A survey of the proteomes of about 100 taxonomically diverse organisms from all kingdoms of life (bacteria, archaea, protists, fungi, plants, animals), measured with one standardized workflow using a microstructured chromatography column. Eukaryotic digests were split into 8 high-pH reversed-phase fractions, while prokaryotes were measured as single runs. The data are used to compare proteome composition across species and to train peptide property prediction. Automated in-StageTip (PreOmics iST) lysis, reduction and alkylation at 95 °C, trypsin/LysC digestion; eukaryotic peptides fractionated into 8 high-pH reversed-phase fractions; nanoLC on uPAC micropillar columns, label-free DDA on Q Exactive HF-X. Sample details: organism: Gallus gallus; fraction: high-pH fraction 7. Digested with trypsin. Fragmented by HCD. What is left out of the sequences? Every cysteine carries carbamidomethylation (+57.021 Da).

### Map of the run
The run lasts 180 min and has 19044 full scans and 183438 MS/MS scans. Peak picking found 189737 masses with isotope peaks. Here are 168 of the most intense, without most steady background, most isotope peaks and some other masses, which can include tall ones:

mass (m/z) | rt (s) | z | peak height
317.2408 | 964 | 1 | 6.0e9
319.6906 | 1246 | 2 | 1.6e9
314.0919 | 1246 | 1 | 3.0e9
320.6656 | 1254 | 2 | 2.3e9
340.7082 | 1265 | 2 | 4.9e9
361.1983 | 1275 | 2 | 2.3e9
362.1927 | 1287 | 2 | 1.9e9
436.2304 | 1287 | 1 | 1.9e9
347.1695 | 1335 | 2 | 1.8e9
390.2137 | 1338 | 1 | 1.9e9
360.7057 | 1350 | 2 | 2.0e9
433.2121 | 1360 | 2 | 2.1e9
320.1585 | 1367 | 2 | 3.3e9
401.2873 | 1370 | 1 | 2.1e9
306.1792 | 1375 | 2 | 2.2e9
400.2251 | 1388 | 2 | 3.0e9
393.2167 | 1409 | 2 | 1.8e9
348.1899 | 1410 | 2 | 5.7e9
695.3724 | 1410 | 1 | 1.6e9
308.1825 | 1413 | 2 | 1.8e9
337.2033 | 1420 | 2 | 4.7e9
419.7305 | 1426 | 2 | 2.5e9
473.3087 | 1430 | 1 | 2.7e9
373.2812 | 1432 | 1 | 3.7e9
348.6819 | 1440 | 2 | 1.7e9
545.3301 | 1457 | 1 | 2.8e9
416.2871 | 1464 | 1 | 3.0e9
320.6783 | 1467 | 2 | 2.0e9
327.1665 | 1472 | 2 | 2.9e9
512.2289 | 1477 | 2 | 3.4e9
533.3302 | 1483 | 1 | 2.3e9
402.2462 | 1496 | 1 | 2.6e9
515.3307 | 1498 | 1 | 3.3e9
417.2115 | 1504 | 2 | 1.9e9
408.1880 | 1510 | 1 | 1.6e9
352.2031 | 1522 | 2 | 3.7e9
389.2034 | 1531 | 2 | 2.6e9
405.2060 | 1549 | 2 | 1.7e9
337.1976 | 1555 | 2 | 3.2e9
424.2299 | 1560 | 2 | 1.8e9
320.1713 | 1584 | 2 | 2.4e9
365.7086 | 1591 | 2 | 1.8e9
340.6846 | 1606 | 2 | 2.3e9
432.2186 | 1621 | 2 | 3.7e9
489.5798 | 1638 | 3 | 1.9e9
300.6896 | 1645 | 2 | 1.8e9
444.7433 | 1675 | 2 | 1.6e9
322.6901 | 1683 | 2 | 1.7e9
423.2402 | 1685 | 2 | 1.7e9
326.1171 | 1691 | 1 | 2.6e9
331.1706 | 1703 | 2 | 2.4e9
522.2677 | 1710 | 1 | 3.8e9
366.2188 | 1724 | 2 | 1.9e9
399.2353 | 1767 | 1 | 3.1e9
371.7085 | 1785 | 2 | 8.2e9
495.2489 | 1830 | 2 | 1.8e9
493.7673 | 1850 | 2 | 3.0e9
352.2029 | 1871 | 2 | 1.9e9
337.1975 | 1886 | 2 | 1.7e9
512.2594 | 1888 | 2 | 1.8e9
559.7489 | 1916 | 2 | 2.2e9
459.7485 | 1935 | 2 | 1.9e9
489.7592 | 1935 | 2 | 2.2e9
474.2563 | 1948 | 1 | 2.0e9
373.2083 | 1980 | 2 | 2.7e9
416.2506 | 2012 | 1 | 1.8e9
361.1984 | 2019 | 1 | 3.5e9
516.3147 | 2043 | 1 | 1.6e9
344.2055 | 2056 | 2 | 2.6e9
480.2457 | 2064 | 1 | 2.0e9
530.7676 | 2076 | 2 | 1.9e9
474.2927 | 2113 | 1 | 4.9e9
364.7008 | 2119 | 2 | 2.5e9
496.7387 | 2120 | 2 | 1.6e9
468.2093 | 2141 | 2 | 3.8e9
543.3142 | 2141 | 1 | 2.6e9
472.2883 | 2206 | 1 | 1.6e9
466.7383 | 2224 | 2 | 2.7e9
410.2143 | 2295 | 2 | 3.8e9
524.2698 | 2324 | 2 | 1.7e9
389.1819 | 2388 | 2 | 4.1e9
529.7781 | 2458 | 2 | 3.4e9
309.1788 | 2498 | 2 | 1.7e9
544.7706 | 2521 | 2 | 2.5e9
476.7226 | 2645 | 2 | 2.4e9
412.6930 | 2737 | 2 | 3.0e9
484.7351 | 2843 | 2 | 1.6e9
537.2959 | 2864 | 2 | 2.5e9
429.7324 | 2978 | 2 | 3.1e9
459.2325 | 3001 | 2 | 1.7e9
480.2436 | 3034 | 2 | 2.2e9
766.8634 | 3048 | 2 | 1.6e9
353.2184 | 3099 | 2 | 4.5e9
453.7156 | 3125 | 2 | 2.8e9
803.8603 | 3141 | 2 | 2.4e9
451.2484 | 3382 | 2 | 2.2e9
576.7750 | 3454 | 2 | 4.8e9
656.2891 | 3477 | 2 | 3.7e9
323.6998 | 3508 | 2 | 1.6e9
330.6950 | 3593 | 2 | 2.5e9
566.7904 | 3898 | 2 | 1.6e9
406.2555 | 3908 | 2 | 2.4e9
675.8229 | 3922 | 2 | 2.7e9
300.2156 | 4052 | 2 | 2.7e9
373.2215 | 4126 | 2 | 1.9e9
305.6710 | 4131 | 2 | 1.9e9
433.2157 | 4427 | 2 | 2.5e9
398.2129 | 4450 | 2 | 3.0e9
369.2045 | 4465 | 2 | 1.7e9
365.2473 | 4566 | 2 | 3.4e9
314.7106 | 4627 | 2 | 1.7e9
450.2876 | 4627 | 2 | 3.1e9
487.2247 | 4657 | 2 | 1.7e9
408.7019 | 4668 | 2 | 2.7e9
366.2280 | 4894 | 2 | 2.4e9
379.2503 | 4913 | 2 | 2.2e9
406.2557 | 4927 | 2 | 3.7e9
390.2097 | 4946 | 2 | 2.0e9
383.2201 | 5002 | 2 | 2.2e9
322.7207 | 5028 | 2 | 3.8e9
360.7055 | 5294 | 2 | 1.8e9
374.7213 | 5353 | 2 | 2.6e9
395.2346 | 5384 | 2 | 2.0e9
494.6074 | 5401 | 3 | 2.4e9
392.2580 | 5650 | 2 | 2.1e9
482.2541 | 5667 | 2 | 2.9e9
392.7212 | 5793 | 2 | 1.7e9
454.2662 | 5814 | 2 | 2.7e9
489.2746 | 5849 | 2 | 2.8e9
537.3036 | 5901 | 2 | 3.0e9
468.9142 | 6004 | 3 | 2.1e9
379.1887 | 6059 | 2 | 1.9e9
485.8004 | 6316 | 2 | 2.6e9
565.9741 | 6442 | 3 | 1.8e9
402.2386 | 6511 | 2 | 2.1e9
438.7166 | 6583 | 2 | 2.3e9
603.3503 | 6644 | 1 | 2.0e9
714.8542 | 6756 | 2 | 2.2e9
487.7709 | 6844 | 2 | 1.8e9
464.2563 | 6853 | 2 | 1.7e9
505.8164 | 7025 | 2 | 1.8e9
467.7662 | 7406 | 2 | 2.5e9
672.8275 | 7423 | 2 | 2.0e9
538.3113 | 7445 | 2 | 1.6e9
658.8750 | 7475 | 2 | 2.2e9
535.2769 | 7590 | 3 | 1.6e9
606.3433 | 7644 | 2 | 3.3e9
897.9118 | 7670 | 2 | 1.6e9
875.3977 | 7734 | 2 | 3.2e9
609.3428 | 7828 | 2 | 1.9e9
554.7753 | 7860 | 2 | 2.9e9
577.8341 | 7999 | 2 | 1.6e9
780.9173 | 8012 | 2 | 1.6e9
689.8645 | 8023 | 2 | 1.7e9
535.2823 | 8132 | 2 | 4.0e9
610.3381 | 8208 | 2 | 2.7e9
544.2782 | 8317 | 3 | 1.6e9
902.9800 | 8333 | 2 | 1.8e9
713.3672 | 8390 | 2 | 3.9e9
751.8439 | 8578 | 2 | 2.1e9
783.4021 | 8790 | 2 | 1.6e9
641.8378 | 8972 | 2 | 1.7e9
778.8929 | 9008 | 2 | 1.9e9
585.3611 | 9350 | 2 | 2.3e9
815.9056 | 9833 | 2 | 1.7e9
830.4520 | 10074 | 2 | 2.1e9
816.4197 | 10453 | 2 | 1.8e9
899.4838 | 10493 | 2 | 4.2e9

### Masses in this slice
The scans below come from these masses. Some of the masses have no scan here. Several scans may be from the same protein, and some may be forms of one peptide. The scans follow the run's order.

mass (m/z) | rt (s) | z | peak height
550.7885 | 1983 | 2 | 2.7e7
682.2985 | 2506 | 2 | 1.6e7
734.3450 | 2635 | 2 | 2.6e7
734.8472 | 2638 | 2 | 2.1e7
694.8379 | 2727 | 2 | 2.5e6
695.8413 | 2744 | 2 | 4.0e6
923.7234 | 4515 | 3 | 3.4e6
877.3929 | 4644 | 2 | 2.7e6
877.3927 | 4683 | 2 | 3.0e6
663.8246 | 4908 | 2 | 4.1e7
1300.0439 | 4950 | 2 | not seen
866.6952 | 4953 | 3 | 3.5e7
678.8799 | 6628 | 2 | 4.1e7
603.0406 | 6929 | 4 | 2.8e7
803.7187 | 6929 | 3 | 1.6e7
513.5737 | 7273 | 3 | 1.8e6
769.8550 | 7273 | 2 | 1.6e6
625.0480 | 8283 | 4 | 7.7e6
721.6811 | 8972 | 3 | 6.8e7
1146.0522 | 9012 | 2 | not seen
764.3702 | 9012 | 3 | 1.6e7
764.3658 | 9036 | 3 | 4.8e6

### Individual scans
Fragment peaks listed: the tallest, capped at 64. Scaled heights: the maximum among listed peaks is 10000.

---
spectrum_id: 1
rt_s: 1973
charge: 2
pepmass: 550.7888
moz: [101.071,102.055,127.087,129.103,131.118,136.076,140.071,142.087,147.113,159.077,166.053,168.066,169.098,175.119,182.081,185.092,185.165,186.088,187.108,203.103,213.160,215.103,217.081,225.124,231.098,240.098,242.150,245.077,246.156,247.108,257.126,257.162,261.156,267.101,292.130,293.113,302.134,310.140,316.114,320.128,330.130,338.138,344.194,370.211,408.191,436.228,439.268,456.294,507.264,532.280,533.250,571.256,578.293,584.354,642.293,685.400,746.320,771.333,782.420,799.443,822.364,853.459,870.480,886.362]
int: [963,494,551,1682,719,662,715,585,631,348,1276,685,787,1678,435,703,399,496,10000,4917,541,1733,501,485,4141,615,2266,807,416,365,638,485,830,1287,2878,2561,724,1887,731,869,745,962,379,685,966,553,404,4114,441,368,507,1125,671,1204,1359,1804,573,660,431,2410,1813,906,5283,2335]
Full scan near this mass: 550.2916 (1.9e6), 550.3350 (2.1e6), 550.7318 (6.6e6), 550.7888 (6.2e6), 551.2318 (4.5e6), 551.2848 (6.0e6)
Match: TEANTQPIAR
Estimated confidence: 99%
Lower-ranked matches: none close
Source protein: Death-inducer obliterator 1 (DIDO1, A0A8V0ZVZ7)
Matched peaks:
mz,ion
870.480,y8
203.103,a2
231.098,b2
456.294,y4
799.443,y7
685.400,y6
175.119,y1
584.354,y5
101.071,Q immonium
853.459,y8-17
302.134,b3
102.055,E immonium
782.420,y7-17
246.156,y2
439.268,y4-17
Probably co-isolated: DVDEAYM[+15.9949]NK [z=2] - y1 147.113, b2 215.103, y2 261.156, b3 330.130, y3 408.191, y4 571.256, y5 642.293, y6 771.333, y7 886.362

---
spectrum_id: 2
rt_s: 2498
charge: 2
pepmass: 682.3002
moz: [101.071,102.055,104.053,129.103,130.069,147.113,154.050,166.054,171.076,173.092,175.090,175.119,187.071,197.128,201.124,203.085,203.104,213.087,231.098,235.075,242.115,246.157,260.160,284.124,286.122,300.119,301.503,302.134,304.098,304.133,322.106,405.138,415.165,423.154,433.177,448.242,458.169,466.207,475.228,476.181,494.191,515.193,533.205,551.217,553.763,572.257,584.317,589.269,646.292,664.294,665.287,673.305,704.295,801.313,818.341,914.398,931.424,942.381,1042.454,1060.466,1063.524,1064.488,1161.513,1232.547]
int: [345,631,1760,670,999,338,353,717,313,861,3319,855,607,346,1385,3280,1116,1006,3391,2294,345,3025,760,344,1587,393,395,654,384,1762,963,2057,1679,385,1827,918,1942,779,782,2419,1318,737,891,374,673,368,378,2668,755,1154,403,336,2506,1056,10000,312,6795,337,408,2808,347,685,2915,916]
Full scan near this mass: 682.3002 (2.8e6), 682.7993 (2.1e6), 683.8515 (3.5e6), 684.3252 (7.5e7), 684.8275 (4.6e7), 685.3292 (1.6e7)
Match: MATEINDNNDAR
Estimated confidence: 99%
Lower-ranked matches: none close
Source protein: Death-inducer obliterator 1 (DIDO1, A0A8V0ZVZ7)
Matched peaks:
mz,ion
818.341,y7
931.424,y8
231.098,internal TE
175.090,a2
203.085,b2
246.157,y2
1161.513,y10
1060.466,y9
589.269,y5
704.295,y6
433.177,b4
304.133,b3
104.053,M immonium
415.165,b4-18
286.122,b3-18
203.104,internal TE-28
801.313,y7-17
213.087,internal TE-18
1232.547,y11
173.092,internal AT
175.119,y1
475.228,y4
302.134,internal ATE
102.055,E immonium
187.071,internal DA
1042.454,y9-18
572.257,y10-18^2+
284.124,internal ATE-18
914.398,y8-17

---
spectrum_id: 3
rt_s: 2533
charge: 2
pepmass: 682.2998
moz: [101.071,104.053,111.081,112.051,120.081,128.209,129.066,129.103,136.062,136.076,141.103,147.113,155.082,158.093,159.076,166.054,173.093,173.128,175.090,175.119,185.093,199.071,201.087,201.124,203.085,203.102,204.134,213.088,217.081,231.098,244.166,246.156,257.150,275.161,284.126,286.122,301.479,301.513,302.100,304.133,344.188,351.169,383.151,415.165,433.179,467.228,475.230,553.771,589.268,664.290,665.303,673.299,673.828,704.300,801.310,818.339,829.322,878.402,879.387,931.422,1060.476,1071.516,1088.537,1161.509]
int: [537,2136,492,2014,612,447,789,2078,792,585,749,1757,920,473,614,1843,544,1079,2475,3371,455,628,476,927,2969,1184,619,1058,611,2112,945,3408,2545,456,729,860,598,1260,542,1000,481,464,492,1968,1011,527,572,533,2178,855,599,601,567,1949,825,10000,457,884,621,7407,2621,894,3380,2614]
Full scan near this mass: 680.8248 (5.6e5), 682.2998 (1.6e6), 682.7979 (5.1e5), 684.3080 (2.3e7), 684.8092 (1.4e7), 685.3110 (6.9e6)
Same precursor as scan 2. Recurring here: that scan's y2, y4, y5, y6, y7, y8, y9 and y10.
Match: MATEINDNNDAR
Estimated confidence: 99%
Lower-ranked matches: none close
Source protein: Death-inducer obliterator 1 (DIDO1, A0A8V0ZVZ7)
Matched peaks:
mz,ion
818.339,y7
931.422,y8
246.156,y2
175.119,y1
203.085,b2
1060.476,y9
1161.509,y10
175.090,a2
589.268,y5
104.053,M immonium
231.098,internal TE
415.165,b4-18
704.300,y6
203.102,internal TE-28
213.088,internal TE-18
433.179,b4
304.133,b3
155.082,internal AT-18
286.122,b3-18
801.310,y7-17
673.299,precursor-18^2+
475.230,y4
173.093,internal AT
158.093,y1-17

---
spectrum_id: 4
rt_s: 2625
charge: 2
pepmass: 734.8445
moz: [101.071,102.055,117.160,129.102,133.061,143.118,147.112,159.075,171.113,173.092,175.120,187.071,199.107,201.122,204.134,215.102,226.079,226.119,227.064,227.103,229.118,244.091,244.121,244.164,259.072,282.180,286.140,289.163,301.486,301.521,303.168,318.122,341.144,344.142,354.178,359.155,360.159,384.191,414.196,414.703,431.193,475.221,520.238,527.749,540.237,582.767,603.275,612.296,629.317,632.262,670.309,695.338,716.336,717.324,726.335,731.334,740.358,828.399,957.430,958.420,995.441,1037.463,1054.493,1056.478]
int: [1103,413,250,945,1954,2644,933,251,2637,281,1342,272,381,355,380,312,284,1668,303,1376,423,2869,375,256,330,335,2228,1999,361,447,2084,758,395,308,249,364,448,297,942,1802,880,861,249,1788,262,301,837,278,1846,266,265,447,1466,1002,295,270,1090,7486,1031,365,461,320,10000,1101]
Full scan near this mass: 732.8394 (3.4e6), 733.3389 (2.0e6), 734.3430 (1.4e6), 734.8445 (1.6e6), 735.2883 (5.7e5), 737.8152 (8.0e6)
Match: GLDQPEPQQADNR picked at isotope +1
Estimated confidence: 99%
Lower-ranked matches: none close
Source protein: Death-inducer obliterator 1 (DIDO1, A0A8V0ZVZ7)
Matched peaks:
mz,ion
1054.493,y9
828.399,y7
143.118,a2
171.113,b2
286.140,b3
289.163,y2
414.703,y7^2+
527.749,y9^2+
226.119,internal QP
227.103,internal PE
175.120,y1
101.071,Q immonium
957.430,y8
414.196,b4
475.221,y4
603.275,y5
229.118,internal LD
102.055,E immonium
341.144,internal DQP
199.107,internal PE-28
201.122,internal LD-28
1037.463,y9-17
582.767,y10-18^2+
187.071,internal AD
731.334,y6
159.075,internal AD-28
354.178,internal PQQ

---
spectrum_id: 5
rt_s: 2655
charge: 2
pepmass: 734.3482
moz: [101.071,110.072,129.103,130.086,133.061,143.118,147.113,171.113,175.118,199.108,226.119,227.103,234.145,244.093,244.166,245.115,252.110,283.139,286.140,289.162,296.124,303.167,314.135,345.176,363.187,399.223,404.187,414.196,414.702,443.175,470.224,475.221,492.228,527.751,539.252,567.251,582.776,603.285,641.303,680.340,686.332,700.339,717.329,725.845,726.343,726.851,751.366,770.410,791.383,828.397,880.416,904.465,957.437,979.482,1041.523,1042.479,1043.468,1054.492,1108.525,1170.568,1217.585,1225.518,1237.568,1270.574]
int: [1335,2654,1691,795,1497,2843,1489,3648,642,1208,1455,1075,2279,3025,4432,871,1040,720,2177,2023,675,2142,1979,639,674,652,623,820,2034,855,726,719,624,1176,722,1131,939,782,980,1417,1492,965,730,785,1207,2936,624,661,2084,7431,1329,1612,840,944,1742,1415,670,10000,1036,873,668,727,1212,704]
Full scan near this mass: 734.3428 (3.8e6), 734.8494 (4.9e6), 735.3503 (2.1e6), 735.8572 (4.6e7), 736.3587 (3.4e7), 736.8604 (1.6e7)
Match: GLDQPEPQQADNR
Estimated confidence: 99%
Lower-ranked matches: none close
Source protein: Death-inducer obliterator 1 (DIDO1, A0A8V0ZVZ7)
Matched peaks:
mz,ion
1054.492,y9
828.397,y7
171.113,b2
143.118,a2
286.140,b3
414.702,y7^2+
289.162,y2
101.071,Q immonium
527.751,y9^2+
582.776,y10-18^2+
957.437,y8
414.196,b4
603.285,y5
470.224,y8-18^2+
475.221,y4
175.118,y1
404.187,y3

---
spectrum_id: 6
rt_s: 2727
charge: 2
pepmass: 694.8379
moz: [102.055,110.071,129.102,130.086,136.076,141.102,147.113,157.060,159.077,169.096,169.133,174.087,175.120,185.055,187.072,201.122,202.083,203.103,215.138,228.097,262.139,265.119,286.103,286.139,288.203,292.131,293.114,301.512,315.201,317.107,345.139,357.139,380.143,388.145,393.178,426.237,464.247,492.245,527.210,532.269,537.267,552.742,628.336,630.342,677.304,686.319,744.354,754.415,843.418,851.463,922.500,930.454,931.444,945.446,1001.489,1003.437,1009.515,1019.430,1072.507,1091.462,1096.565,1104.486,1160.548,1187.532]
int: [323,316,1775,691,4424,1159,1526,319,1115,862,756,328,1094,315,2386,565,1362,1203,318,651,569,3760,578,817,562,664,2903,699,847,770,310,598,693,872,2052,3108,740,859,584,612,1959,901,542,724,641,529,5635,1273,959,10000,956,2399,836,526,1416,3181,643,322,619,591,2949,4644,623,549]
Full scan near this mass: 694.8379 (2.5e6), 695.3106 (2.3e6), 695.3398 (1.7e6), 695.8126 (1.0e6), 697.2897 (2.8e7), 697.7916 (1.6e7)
Match: YESSAPPAAAEPAK
Estimated confidence: 99%
Lower-ranked matches: none close
Source protein: Death-inducer obliterator 1 (DIDO1, A0A8V0ZVZ7)
Matched peaks:
mz,ion
851.463,y9
136.076,Y immonium
265.119,a2
426.237,y9^2+
1096.565,y12
293.114,b2
537.267,internal PPAAAE
129.102,y1-18
147.113,y1
754.415,y8
141.102,internal AP-28
159.077,internal SA
922.500,y10
169.096,internal AP
315.201,y3
380.143,b3
130.086,y1-17
1009.515,y11
201.122,y2-17
686.319,precursor-17^2+
945.446,b10
102.055,E immonium
Probably co-isolated: NSDAASVPDANEAK [z=2] - b2 202.083, b3 317.107, b4 388.145, y7 744.354, y8 843.418, y9 930.454, y10 1001.489

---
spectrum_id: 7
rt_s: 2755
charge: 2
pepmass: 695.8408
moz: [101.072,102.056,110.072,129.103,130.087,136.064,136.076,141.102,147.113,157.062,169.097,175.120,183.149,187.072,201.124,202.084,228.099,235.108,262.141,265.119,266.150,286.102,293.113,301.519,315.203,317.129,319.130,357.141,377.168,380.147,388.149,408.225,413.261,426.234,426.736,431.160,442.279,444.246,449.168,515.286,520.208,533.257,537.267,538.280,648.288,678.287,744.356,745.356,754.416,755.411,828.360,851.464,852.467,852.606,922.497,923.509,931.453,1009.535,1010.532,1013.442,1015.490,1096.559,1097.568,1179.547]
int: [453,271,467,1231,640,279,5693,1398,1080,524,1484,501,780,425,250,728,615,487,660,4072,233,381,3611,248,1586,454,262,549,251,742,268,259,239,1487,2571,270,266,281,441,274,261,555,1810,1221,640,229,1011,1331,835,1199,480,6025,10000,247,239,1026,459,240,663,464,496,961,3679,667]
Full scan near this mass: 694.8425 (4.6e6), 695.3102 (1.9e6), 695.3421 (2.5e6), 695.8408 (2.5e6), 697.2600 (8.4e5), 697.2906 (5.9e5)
Match: YESSAPPAAAEPAK picked at isotope +2
Estimated confidence: 99%
Lower-ranked matches: none close
Source protein: Death-inducer obliterator 1 (DIDO1, A0A8V0ZVZ7)
Matched peaks:
mz,ion
852.467,y9 isotope
851.464,y9
136.076,Y immonium
265.119,a2
1097.568,y12 isotope
293.113,b2
426.736,y9^2+ isotope
537.267,internal PPAAAE
315.203,y3
426.234,y9^2+
169.097,internal AP
141.102,internal AP-28
129.103,y1-18
147.113,y1
923.509,y10 isotope
1096.559,y12
754.416,y8
380.147,b3
1010.532,y11 isotope
130.087,y1-17
449.168,b4-18
444.246,y4
515.286,y5
102.056,E immonium
520.208,b5-18
408.225,internal PPAAA
201.124,y2-17
1009.535,y11
922.497,y10
266.150,internal APP

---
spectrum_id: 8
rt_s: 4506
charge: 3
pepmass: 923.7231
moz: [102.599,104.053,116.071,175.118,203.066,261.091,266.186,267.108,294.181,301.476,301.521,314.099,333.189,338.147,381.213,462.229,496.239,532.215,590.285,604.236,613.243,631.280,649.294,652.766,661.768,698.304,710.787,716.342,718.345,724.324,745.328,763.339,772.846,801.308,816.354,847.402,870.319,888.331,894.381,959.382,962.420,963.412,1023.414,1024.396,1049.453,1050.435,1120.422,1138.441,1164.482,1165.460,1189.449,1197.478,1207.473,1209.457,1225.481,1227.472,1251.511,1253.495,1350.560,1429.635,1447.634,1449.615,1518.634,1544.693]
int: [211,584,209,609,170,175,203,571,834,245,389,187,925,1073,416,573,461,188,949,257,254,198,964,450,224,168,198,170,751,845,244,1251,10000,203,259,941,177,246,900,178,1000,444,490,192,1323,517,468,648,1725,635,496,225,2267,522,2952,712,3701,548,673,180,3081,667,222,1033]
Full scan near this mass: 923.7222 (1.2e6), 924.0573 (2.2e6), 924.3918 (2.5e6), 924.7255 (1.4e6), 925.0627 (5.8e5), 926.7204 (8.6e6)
Match: EHAPDVNMEDSPPVSDSDEQQESAR
Estimated confidence: 99%
Lower-ranked matches: none close
Source protein: Death-inducer obliterator 1 (DIDO1, A0A8V0ZVZ7)
Matched peaks:
mz,ion
772.846,y14^2+
1251.511,y11
1447.634,y13
1225.481,b11
1207.473,b11-18
1164.482,y10
1049.453,y9
763.339,b7
338.147,b3
1544.693,y14
962.420,y8
649.294,b6
590.285,y5
847.402,y7
333.189,y3
894.381,b8
724.324,y13^2+
294.181,internal PPV
718.345,y6
1350.560,y12
1138.441,b10
175.118,y1
104.053,M immonium
462.229,y4
267.108,b2
1253.495,b23-18^2+
1023.414,b9
1120.422,b10-18
496.239,internal PPVSD
652.766,b12-18^2+
381.213,internal SPPV
816.354,y15^2+
604.236,b11-18^2+
613.243,b11^2+
745.328,b7-18
1197.478,a11
661.768,b12^2+
1518.634,b14
631.280,b6-18
532.215,b5-18
1429.635,y13-18
261.091,internal ME
203.066,internal DS

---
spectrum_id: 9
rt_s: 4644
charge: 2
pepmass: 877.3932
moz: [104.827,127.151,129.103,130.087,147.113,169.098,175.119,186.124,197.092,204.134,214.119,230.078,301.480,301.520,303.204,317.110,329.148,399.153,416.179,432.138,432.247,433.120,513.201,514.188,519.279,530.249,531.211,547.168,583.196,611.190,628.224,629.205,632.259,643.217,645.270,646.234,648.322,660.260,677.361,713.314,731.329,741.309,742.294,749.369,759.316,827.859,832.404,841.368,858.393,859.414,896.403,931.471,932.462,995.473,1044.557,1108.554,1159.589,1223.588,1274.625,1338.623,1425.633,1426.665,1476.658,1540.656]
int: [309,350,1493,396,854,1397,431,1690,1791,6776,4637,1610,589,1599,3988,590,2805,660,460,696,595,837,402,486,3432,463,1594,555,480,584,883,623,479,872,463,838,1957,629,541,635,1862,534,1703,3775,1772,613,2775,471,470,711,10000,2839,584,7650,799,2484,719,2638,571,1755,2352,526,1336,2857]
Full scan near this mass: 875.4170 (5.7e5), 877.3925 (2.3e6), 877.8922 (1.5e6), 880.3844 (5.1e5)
Match: VNDSDDLVM[+15.9949]TESEVGK
Estimated confidence: 99%
Lower-ranked matches: none close
Source protein: Death-inducer obliterator 1 (DIDO1, A0A8V0ZVZ7)
Matched peaks:
mz,ion
896.403,y8
995.473,y9
204.134,y2
214.119,b2
303.204,y3
749.369,y7
519.279,y5
1540.656,y14
931.471,y9-64
329.148,b3
832.404,y8-64
1223.588,y11
1108.554,y10
1425.633,y13
648.322,y6
197.092,b2-17
759.316,b7
1338.623,y12
742.294,b7-17
186.124,a2
230.078,internal ND
531.211,b5
129.103,y1-18
628.224,b6-18
147.113,y1
646.234,b6
433.120,internal DSDD
1044.557,y10-64
1159.589,y11-64
432.138,internal NDSD
399.153,b4-17
629.205,b6-17
827.859,y15^2+
432.247,y4
317.110,internal NDS
741.309,b7-18
841.368,b8-17
858.393,b8
416.179,b4
513.201,b5-18
130.087,y1-17

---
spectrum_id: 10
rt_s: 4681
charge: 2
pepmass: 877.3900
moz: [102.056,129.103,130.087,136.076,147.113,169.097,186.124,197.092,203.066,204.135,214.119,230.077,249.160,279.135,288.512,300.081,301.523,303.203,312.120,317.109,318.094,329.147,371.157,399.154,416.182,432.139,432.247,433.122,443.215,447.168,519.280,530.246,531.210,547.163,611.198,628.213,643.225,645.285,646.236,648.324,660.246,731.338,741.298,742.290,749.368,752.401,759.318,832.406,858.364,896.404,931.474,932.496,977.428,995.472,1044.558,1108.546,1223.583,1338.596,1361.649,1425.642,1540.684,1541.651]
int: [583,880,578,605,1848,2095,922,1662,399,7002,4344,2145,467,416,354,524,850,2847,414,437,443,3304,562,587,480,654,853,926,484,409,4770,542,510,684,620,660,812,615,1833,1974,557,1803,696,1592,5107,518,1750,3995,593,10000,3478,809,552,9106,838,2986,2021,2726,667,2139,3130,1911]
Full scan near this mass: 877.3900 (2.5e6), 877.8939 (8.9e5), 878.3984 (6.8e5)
Same precursor as scan 9. Shared peaks include that scan's y7, y8, y9, y10, y11, y12, y13 and y14.
Match: VNDSDDLVM[+15.9949]TESEVGK
Estimated confidence: 99%
Lower-ranked matches: none close
Source protein: Death-inducer obliterator 1 (DIDO1, A0A8V0ZVZ7)
Matched peaks:
mz,ion
896.404,y8
995.472,y9
204.135,y2
749.368,y7
519.280,y5
214.119,b2
832.406,y8-64
931.474,y9-64
329.147,b3
1540.684,y14
1108.546,y10
303.203,y3
1338.596,y12
230.077,internal ND
1425.642,y13
1223.583,y11
648.324,y6
147.113,y1
646.236,b6
759.318,b7
197.092,b2-17
742.290,b7-17
433.122,internal DSDD
186.124,a2
129.103,y1-18
432.247,y4
1044.558,y10-64
741.298,b7-18
1361.649,y13-64
628.213,b6-18
432.139,internal NDSD
399.154,b4-17
102.056,E immonium
130.087,y1-17
300.081,internal DSD-18
531.210,b5
443.215,internal DDLV
416.182,b4
318.094,internal DSD
317.109,internal NDS
312.120,b3-17
203.066,internal DS

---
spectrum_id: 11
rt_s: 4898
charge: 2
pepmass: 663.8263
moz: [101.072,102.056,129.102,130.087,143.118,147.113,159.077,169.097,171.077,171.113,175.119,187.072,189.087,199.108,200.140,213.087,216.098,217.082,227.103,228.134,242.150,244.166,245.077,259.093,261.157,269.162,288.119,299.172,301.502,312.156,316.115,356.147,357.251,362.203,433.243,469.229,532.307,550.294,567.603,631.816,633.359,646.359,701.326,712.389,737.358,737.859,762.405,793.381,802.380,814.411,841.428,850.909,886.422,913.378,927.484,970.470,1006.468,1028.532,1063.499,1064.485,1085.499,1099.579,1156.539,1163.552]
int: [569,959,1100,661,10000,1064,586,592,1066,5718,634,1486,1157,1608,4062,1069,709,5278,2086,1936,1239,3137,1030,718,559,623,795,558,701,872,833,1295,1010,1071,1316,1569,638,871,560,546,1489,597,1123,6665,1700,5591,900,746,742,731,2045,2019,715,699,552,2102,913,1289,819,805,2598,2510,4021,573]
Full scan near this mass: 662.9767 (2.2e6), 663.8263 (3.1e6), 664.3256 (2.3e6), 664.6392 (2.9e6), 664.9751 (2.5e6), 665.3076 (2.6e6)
Match: GIADEEPEELPK
Estimated confidence: 99%
Lower-ranked matches: none close
Source protein: Death-inducer obliterator 1 (DIDO1, A0A8V0ZVZ7)
Matched peaks:
mz,ion
143.118,a2
712.389,y6
171.113,b2
1156.539,y10
244.166,y2
1085.499,y9
970.470,y8
841.428,y7
469.229,internal PEEL
356.147,internal EEP
242.150,b3
129.102,y1-18
147.113,y1
357.251,y3
102.056,E immonium
316.115,internal ADE
130.087,y1-17

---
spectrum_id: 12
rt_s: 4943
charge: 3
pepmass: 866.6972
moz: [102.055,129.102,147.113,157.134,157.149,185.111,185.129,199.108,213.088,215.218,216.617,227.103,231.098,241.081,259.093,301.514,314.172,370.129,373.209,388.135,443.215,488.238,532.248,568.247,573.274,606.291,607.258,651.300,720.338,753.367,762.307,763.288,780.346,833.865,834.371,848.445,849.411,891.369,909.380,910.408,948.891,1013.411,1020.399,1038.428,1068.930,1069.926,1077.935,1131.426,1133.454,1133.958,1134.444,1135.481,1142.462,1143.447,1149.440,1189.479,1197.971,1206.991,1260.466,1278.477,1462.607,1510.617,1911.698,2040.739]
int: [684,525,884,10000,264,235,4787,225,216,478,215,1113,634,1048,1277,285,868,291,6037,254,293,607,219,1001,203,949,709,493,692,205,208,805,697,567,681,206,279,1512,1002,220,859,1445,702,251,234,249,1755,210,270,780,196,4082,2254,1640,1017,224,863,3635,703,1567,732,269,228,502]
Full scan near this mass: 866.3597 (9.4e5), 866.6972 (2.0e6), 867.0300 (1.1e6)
Match: AIEEEEDDRPYDPEEEYDPEK picked at isotope +1
Estimated confidence: 99%
Lower-ranked matches: none close
Source protein: Death-inducer obliterator 1 (DIDO1, A0A8V0ZVZ7)
Matched peaks:
mz,ion
157.134,a2
373.209,y3
185.129,b2
1135.481,y9
1206.991,y19^2+
1142.462,y18^2+
1077.935,y17^2+
891.369,y14^2+
1013.411,y16^2+
259.093,internal EE
227.103,internal PE
241.081,internal EE-18
909.380,y7
568.247,y9^2+
147.113,y1
314.172,b3
1197.971,y19-18^2+
948.891,y15^2+
1133.958,y18-17^2+
1462.607,b12
1020.399,y8-18
780.346,y6
102.055,E immonium
834.371,y13^2+ isotope
231.098,internal EE-28
488.238,y4
833.865,y13^2+
129.102,y1-18
651.300,y5
443.215,b4
1133.454,y18-18^2+
1510.617,y12
388.135,internal EEE
1038.428,y8
1068.930,y17-18^2+
199.108,internal PE-28
213.088,internal DP

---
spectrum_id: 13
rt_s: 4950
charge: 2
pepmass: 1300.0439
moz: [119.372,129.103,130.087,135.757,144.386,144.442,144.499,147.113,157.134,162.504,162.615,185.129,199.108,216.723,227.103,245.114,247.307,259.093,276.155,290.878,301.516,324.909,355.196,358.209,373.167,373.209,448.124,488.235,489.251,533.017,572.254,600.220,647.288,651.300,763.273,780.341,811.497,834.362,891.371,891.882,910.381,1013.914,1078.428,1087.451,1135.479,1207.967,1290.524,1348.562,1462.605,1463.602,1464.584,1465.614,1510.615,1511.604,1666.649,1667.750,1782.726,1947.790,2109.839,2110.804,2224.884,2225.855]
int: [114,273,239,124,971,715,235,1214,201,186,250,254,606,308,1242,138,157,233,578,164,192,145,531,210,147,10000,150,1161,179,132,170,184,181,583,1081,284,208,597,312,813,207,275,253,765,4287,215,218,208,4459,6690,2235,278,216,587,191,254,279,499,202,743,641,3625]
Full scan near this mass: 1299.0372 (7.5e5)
Match: AIEEEEDDRPYDPEEEYDPEK picked at isotope +2
Estimated confidence: 99%
Lower-ranked matches: none close
Source protein: Death-inducer obliterator 1 (DIDO1, A0A8V0ZVZ7)
Matched peaks:
mz,ion
373.209,y3
1463.602,b12 isotope
1462.605,b12
1135.479,y9
227.103,internal PE
147.113,y1
488.235,y4
763.273,internal PEEEYD
1087.451,b9
2224.884,b18
199.108,internal PE-28
651.300,y5
276.155,y2
355.196,y3-18
891.371,y14^2+
780.341,y6
129.103,y1-18
185.129,b2
130.087,y1-17
259.093,internal EE
1290.524,precursor-17^2+
1510.615,y12
2109.839,b17
157.134,a2
572.254,b5

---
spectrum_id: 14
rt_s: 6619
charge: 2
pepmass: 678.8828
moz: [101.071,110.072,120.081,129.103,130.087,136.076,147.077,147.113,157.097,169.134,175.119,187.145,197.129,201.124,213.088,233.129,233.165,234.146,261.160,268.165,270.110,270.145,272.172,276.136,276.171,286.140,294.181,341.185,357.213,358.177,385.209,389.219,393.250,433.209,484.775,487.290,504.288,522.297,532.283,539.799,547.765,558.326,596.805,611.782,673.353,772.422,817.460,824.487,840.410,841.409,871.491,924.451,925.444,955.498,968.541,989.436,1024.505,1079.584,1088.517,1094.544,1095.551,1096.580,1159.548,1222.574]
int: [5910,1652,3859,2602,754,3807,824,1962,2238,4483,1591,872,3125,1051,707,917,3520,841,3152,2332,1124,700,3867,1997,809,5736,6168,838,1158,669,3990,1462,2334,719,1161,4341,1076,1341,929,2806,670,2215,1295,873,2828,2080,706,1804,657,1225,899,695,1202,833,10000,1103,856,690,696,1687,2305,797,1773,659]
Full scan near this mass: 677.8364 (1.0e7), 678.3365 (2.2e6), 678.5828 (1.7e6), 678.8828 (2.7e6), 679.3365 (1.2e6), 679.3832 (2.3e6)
Match: IFQPVVDAPGVSK
Estimated confidence: 99%
Lower-ranked matches: none close
Source protein: Death-inducer obliterator 1 (DIDO1, A0A8V0ZVZ7)
Matched peaks:
mz,ion
968.541,y10
101.071,Q immonium
286.140,internal VDA
487.290,y5
385.209,internal VVDA
120.081,F immonium
233.165,a2
261.160,b2
673.353,y7
539.799,y11-18^2+
129.103,y1-18
558.326,y6
772.422,y8
147.113,y1
389.219,b3
484.775,y10^2+
871.491,y9
234.146,y2
341.185,internal PGVS
130.087,y1-17
1079.584,y11-17

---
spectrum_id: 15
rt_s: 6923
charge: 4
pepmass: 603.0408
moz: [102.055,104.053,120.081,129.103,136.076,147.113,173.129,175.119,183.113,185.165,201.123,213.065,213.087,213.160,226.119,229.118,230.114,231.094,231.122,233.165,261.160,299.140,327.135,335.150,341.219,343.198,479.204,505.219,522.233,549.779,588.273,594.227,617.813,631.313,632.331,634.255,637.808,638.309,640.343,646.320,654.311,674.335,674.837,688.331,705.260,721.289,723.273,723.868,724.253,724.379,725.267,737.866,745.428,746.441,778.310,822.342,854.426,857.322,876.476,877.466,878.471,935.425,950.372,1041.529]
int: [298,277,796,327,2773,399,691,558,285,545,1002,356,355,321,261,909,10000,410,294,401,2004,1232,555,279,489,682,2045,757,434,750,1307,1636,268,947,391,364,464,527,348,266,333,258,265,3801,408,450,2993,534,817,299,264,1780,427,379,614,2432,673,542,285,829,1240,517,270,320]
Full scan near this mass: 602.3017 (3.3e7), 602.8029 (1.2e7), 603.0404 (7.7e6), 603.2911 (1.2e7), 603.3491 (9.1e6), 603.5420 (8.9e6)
Match: SLPHGPHQPFYNVLVEDGSCR
Estimated confidence: 99%
Lower-ranked matches: none close
Source protein: F-box protein 21 (FBXO21, A0A8V0X7T4)
Matched peaks:
mz,ion
688.331,b12^2+
723.273,y6
136.076,Y immonium
822.342,y7
479.204,y4
737.866,b13^2+
594.227,y5
201.123,b2
631.313,b11^2+
229.118,internal VE
120.081,F immonium
549.779,b10^2+
173.129,a2
854.426,b8
175.119,y1
185.165,internal VL-28
935.425,y8
522.233,internal PFYN
705.260,y6-18
654.311,internal PHGPHQ
213.160,internal VL
102.055,E immonium
183.113,b2-18
335.150,y2
226.119,internal QP

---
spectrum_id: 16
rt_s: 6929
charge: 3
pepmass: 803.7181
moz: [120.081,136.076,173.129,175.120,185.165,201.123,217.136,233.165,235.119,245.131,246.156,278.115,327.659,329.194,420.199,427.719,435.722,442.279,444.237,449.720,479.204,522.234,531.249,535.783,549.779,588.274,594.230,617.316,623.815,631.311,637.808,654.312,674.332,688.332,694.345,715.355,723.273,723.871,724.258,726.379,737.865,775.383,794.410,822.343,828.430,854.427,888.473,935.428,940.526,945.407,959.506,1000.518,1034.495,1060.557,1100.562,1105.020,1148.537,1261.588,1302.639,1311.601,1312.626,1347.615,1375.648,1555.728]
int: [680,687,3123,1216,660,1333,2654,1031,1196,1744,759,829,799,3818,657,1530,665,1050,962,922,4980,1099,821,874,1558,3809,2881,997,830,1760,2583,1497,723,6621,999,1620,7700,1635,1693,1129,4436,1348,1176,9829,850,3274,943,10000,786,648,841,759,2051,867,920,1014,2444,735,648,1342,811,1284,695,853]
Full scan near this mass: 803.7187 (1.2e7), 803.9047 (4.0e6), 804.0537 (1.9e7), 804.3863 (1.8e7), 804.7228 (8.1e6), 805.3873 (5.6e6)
The same neutral mass as scan 15, at another charge and at about the same time. Recurring here: that scan's b12^2+, b13^2+, y1, y4, y5, y6, y7 and y8.
Match: SLPHGPHQPFYNVLVEDGSCR
Estimated confidence: 99%
Lower-ranked matches: none close
Source protein: F-box protein 21 (FBXO21, A0A8V0X7T4)
Matched peaks:
mz,ion
935.428,y8
822.343,y7
723.273,y6
688.332,b12^2+
479.204,y4
737.865,b13^2+
854.427,b8
173.129,a2
594.230,y5
1148.537,y10
1034.495,y9
631.311,b11^2+
245.131,internal PF
549.779,b10^2+
427.719,b8^2+
654.312,internal PHGPHQ
1311.601,y11
201.123,b2
175.120,y1
235.119,internal PH
794.410,b14^2+
522.234,internal PFYN
1105.020,y19^2+
1555.728,y13
278.115,internal YN
1375.648,b12
136.076,Y immonium
120.081,F immonium
420.199,internal GPHQ

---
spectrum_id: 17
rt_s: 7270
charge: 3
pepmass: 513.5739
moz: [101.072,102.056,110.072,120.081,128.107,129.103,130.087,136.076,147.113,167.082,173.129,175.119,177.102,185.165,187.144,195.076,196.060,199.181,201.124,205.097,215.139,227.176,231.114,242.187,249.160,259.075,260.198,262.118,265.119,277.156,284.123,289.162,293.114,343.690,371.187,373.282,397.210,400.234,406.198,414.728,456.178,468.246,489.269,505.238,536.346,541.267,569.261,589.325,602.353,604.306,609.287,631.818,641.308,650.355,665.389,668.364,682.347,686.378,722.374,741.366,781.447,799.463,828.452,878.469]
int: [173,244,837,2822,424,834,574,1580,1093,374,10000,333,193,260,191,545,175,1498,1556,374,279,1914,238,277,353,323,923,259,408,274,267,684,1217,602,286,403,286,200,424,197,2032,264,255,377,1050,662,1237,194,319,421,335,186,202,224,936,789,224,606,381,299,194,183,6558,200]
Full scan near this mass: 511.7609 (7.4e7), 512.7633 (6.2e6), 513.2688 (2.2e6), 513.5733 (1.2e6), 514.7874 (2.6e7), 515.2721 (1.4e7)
Match: EM[+15.9949]FNLFHVTDNR
Estimated confidence: 90%
Lower-ranked matches: none close
Source protein: Death-inducer obliterator 1 (DIDO1, A0A8V0ZVZ7)
Matched peaks:
mz,ion
120.081,F immonium
110.072,H immonium
289.162,y2
604.306,y5
505.238,y4
175.119,y1
259.075,b2-18
741.366,y6
371.187,y6^2+
102.056,a1
631.818,y10^2+

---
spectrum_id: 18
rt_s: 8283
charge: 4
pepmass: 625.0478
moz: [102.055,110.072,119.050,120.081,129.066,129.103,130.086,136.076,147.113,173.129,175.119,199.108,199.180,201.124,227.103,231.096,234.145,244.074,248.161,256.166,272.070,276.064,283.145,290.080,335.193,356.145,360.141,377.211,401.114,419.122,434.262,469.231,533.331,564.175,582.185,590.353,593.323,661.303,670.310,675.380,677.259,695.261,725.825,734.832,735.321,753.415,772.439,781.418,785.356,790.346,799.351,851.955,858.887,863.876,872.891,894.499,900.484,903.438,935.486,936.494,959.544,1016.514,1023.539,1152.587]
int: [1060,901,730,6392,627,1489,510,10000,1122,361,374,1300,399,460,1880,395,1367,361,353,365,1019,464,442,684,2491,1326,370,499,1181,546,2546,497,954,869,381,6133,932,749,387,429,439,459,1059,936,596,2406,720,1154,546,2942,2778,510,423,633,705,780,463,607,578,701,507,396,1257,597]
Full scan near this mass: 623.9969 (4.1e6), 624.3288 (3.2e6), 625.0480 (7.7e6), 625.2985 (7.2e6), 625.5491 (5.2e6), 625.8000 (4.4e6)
Match: ECEYLIGHHVTEEFYGVVTSK
Estimated confidence: 99%
Lower-ranked matches: none close
Source protein: F-box protein 21 (FBXO21, A0A8V0X7T4)
Matched peaks:
mz,ion
136.076,Y immonium
120.081,F immonium
590.353,y6
790.346,b6-18
799.351,b13^2+
434.262,y4
335.193,y3
753.415,y7
129.103,y1-18
234.145,y2
401.114,b3-18
147.113,y1
102.055,a1
725.825,b12-18^2+
272.070,b2-18
533.331,y5
734.832,b12^2+
110.072,H immonium
564.175,b4-18
661.303,b11-18^2+
872.891,b14^2+
290.080,b2
863.876,b14-18^2+
419.122,b3
130.086,y1-17
377.211,y7^2+
900.484,y8
201.124,internal VT
677.259,b5-18
670.310,b11^2+
582.185,b4
360.141,internal TEE
256.166,internal GVV
173.129,internal VT-28

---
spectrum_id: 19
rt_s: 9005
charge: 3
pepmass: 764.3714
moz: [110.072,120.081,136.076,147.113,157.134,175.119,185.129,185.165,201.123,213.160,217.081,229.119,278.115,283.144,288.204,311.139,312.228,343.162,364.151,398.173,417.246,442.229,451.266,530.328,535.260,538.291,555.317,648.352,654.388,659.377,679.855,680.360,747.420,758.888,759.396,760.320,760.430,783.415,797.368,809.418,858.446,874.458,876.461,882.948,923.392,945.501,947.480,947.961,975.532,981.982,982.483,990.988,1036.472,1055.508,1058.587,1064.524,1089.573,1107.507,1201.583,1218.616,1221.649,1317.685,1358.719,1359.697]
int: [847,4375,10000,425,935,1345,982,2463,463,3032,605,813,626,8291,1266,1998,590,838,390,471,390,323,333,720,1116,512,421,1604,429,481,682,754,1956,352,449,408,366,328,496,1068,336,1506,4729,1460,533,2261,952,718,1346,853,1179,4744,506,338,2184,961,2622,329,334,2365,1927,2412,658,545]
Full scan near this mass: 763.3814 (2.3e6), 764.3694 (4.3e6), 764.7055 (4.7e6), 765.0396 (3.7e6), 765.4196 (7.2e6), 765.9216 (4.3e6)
Match: YFSEFTGTHYLANTELEIR
Estimated confidence: 99%
Lower-ranked matches: none close
Source protein: F-box protein 21 (FBXO21, A0A8V0X7T4)
Matched peaks:
mz,ion
136.076,Y immonium
283.144,a2
990.988,y17^2+
120.081,F immonium
945.501,y8
1058.587,y9
311.139,b2
1221.649,y10
874.458,y7
882.948,y15^2+
175.119,y1
288.204,y2
982.483,y17-17^2+
809.418,y14^2+
185.129,internal LA
1064.524,y18^2+
947.480,y16^2+
157.134,internal LA-28
981.982,y17-18^2+
110.072,H immonium
680.360,y11^2+ isotope
530.328,y4
679.855,y11^2+
1358.719,y11
217.081,internal SE
659.377,y5
398.173,b3
759.396,y13^2+ isotope
364.151,internal FSE
417.246,y3
760.430,y6
758.888,y13^2+
1055.508,y18-18^2+

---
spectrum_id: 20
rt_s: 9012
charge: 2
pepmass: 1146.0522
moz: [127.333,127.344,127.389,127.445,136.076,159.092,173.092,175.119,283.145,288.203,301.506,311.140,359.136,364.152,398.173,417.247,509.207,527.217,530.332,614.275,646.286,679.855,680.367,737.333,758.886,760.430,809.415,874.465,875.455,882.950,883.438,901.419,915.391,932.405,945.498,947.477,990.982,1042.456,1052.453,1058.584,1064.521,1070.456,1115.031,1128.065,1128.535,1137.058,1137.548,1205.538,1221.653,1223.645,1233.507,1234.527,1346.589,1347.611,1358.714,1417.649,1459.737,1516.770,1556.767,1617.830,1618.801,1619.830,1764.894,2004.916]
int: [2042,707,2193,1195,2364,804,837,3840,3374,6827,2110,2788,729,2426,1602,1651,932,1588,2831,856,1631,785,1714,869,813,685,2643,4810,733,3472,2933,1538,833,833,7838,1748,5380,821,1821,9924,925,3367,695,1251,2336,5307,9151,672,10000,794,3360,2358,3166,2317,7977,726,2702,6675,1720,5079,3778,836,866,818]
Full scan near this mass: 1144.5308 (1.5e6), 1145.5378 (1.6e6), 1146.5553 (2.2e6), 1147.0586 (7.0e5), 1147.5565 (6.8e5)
The same neutral mass as scan 19, at another charge and at about the same time. Recurring here: that scan's y11, y11^2+, y13^2+, y14^2+, y15^2+, y16^2+, y17^2+ and y18^2+.
Match: YFSEFTGTHYLANTELEIR
Estimated confidence: 99%
Lower-ranked matches: none close
Source protein: F-box protein 21 (FBXO21, A0A8V0X7T4)
Matched peaks:
mz,ion
1221.653,y10
1058.584,y9
1137.548,precursor-17^2+
1358.714,y11
945.498,y8
288.203,y2
1516.770,y13
990.982,y17^2+
1137.058,precursor-18^2+
1617.830,y14
874.465,y7
175.119,y1
882.950,y15^2+
283.145,a2
1070.456,b9
1233.507,b10
1346.589,b11
530.332,y4
311.140,b2
1459.737,y12
809.415,y14^2+
364.152,internal FSE
136.076,Y immonium
1052.453,b9-18
947.477,y16^2+
417.247,y3
398.173,b3
527.217,b4
509.207,b4-18
1064.521,y18^2+
1764.894,y15
915.391,b8-18
1042.456,a9
758.886,y13^2+
679.855,y11^2+
1417.649,b12
760.430,y6

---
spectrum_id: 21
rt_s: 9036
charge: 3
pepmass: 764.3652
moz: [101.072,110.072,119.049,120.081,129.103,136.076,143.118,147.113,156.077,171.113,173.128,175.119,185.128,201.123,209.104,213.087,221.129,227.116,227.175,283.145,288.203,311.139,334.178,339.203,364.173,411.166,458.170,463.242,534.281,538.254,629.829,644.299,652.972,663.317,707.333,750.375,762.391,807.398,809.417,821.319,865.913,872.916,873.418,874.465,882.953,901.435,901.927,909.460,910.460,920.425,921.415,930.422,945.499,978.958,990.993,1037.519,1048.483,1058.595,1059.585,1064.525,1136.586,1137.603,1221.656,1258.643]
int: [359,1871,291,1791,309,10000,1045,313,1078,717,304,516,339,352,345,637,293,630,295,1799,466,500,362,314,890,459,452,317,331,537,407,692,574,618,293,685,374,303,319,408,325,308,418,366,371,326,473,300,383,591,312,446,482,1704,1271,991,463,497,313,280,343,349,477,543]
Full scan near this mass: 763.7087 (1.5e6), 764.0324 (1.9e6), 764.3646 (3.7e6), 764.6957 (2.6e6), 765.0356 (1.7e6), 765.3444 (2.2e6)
The same neutral mass as scan 20, in a different charge state and at about the same time. The peaks in common include scan 20's y7, y8, y9, y10, y14^2+, y15^2+, y17^2+ and y18^2+.
Match: YFSEFTGTHYLANTELEIR
Estimated confidence: 90%
Lower-ranked matches: none close
Source protein: F-box protein 21 (FBXO21, A0A8V0X7T4)
Matched peaks:
mz,ion
136.076,Y immonium
110.072,H immonium
283.145,a2
120.081,F immonium
990.993,y17^2+
750.375,y13-17^2+
175.119,y1
311.139,b2
1058.595,y9
945.499,y8
1221.656,y10
288.203,y2
882.953,y15^2+
874.465,y7
185.128,internal LA
809.417,y14^2+
1064.525,y18^2+

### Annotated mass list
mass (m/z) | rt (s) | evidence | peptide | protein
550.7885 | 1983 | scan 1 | TEANTQPIAR | DIDO1
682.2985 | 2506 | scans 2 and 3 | MATEINDNNDAR | DIDO1
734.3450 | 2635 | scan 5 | GLDQPEPQQADNR | DIDO1
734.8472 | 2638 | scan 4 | GLDQPEPQQADNR picked at isotope +1 | DIDO1
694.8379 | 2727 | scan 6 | YESSAPPAAAEPAK | DIDO1
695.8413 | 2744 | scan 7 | YESSAPPAAAEPAK picked at isotope +2 | DIDO1
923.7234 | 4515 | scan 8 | EHAPDVNMEDSPPVSDSDEQQESAR | DIDO1
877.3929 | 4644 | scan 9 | VNDSDDLVM[+15.9949]TESEVGK | DIDO1
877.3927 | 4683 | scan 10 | VNDSDDLVM[+15.9949]TESEVGK | DIDO1
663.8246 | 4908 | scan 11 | GIADEEPEELPK | DIDO1
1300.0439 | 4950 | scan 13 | AIEEEEDDRPYDPEEEYDPEK picked at isotope +2 | DIDO1
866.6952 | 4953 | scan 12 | AIEEEEDDRPYDPEEEYDPEK picked at isotope +1 | DIDO1
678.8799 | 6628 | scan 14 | IFQPVVDAPGVSK | DIDO1
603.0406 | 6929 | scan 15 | SLPHGPHQPFYNVLVEDGSCR | FBXO21
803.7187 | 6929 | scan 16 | SLPHGPHQPFYNVLVEDGSCR | FBXO21
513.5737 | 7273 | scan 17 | EM[+15.9949]FNLFHVTDNR | DIDO1
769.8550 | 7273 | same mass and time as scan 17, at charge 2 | EM[+15.9949]FNLFHVTDNR | DIDO1
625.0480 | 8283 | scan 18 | ECEYLIGHHVTEEFYGVVTSK | FBXO21
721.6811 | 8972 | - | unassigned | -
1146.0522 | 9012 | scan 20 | YFSEFTGTHYLANTELEIR | FBXO21
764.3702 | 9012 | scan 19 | YFSEFTGTHYLANTELEIR | FBXO21
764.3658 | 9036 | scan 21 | YFSEFTGTHYLANTELEIR | FBXO21

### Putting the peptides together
- Scans 1, 2, 3, 4, 5, 6, 7, 8, 9, 10, 11, 12, 13, 14 and 17: 10 peptides of Death-inducer obliterator 1 (DIDO1, A0A8V0ZVZ7). These scans cover residues 428-439, 566-578, 671-680, 869-884, 892-903, 979-1003, 1077-1090, 1572-1592, 1772-1783 and 2321-2333 of its 2493 residues.
- Scans 15, 16, 18, 19, 20 and 21: 3 peptides of F-box protein 21 (FBXO21, A0A8V0X7T4). These scans cover residues 341-361, 513-533 and 557-575 of its 610 residues.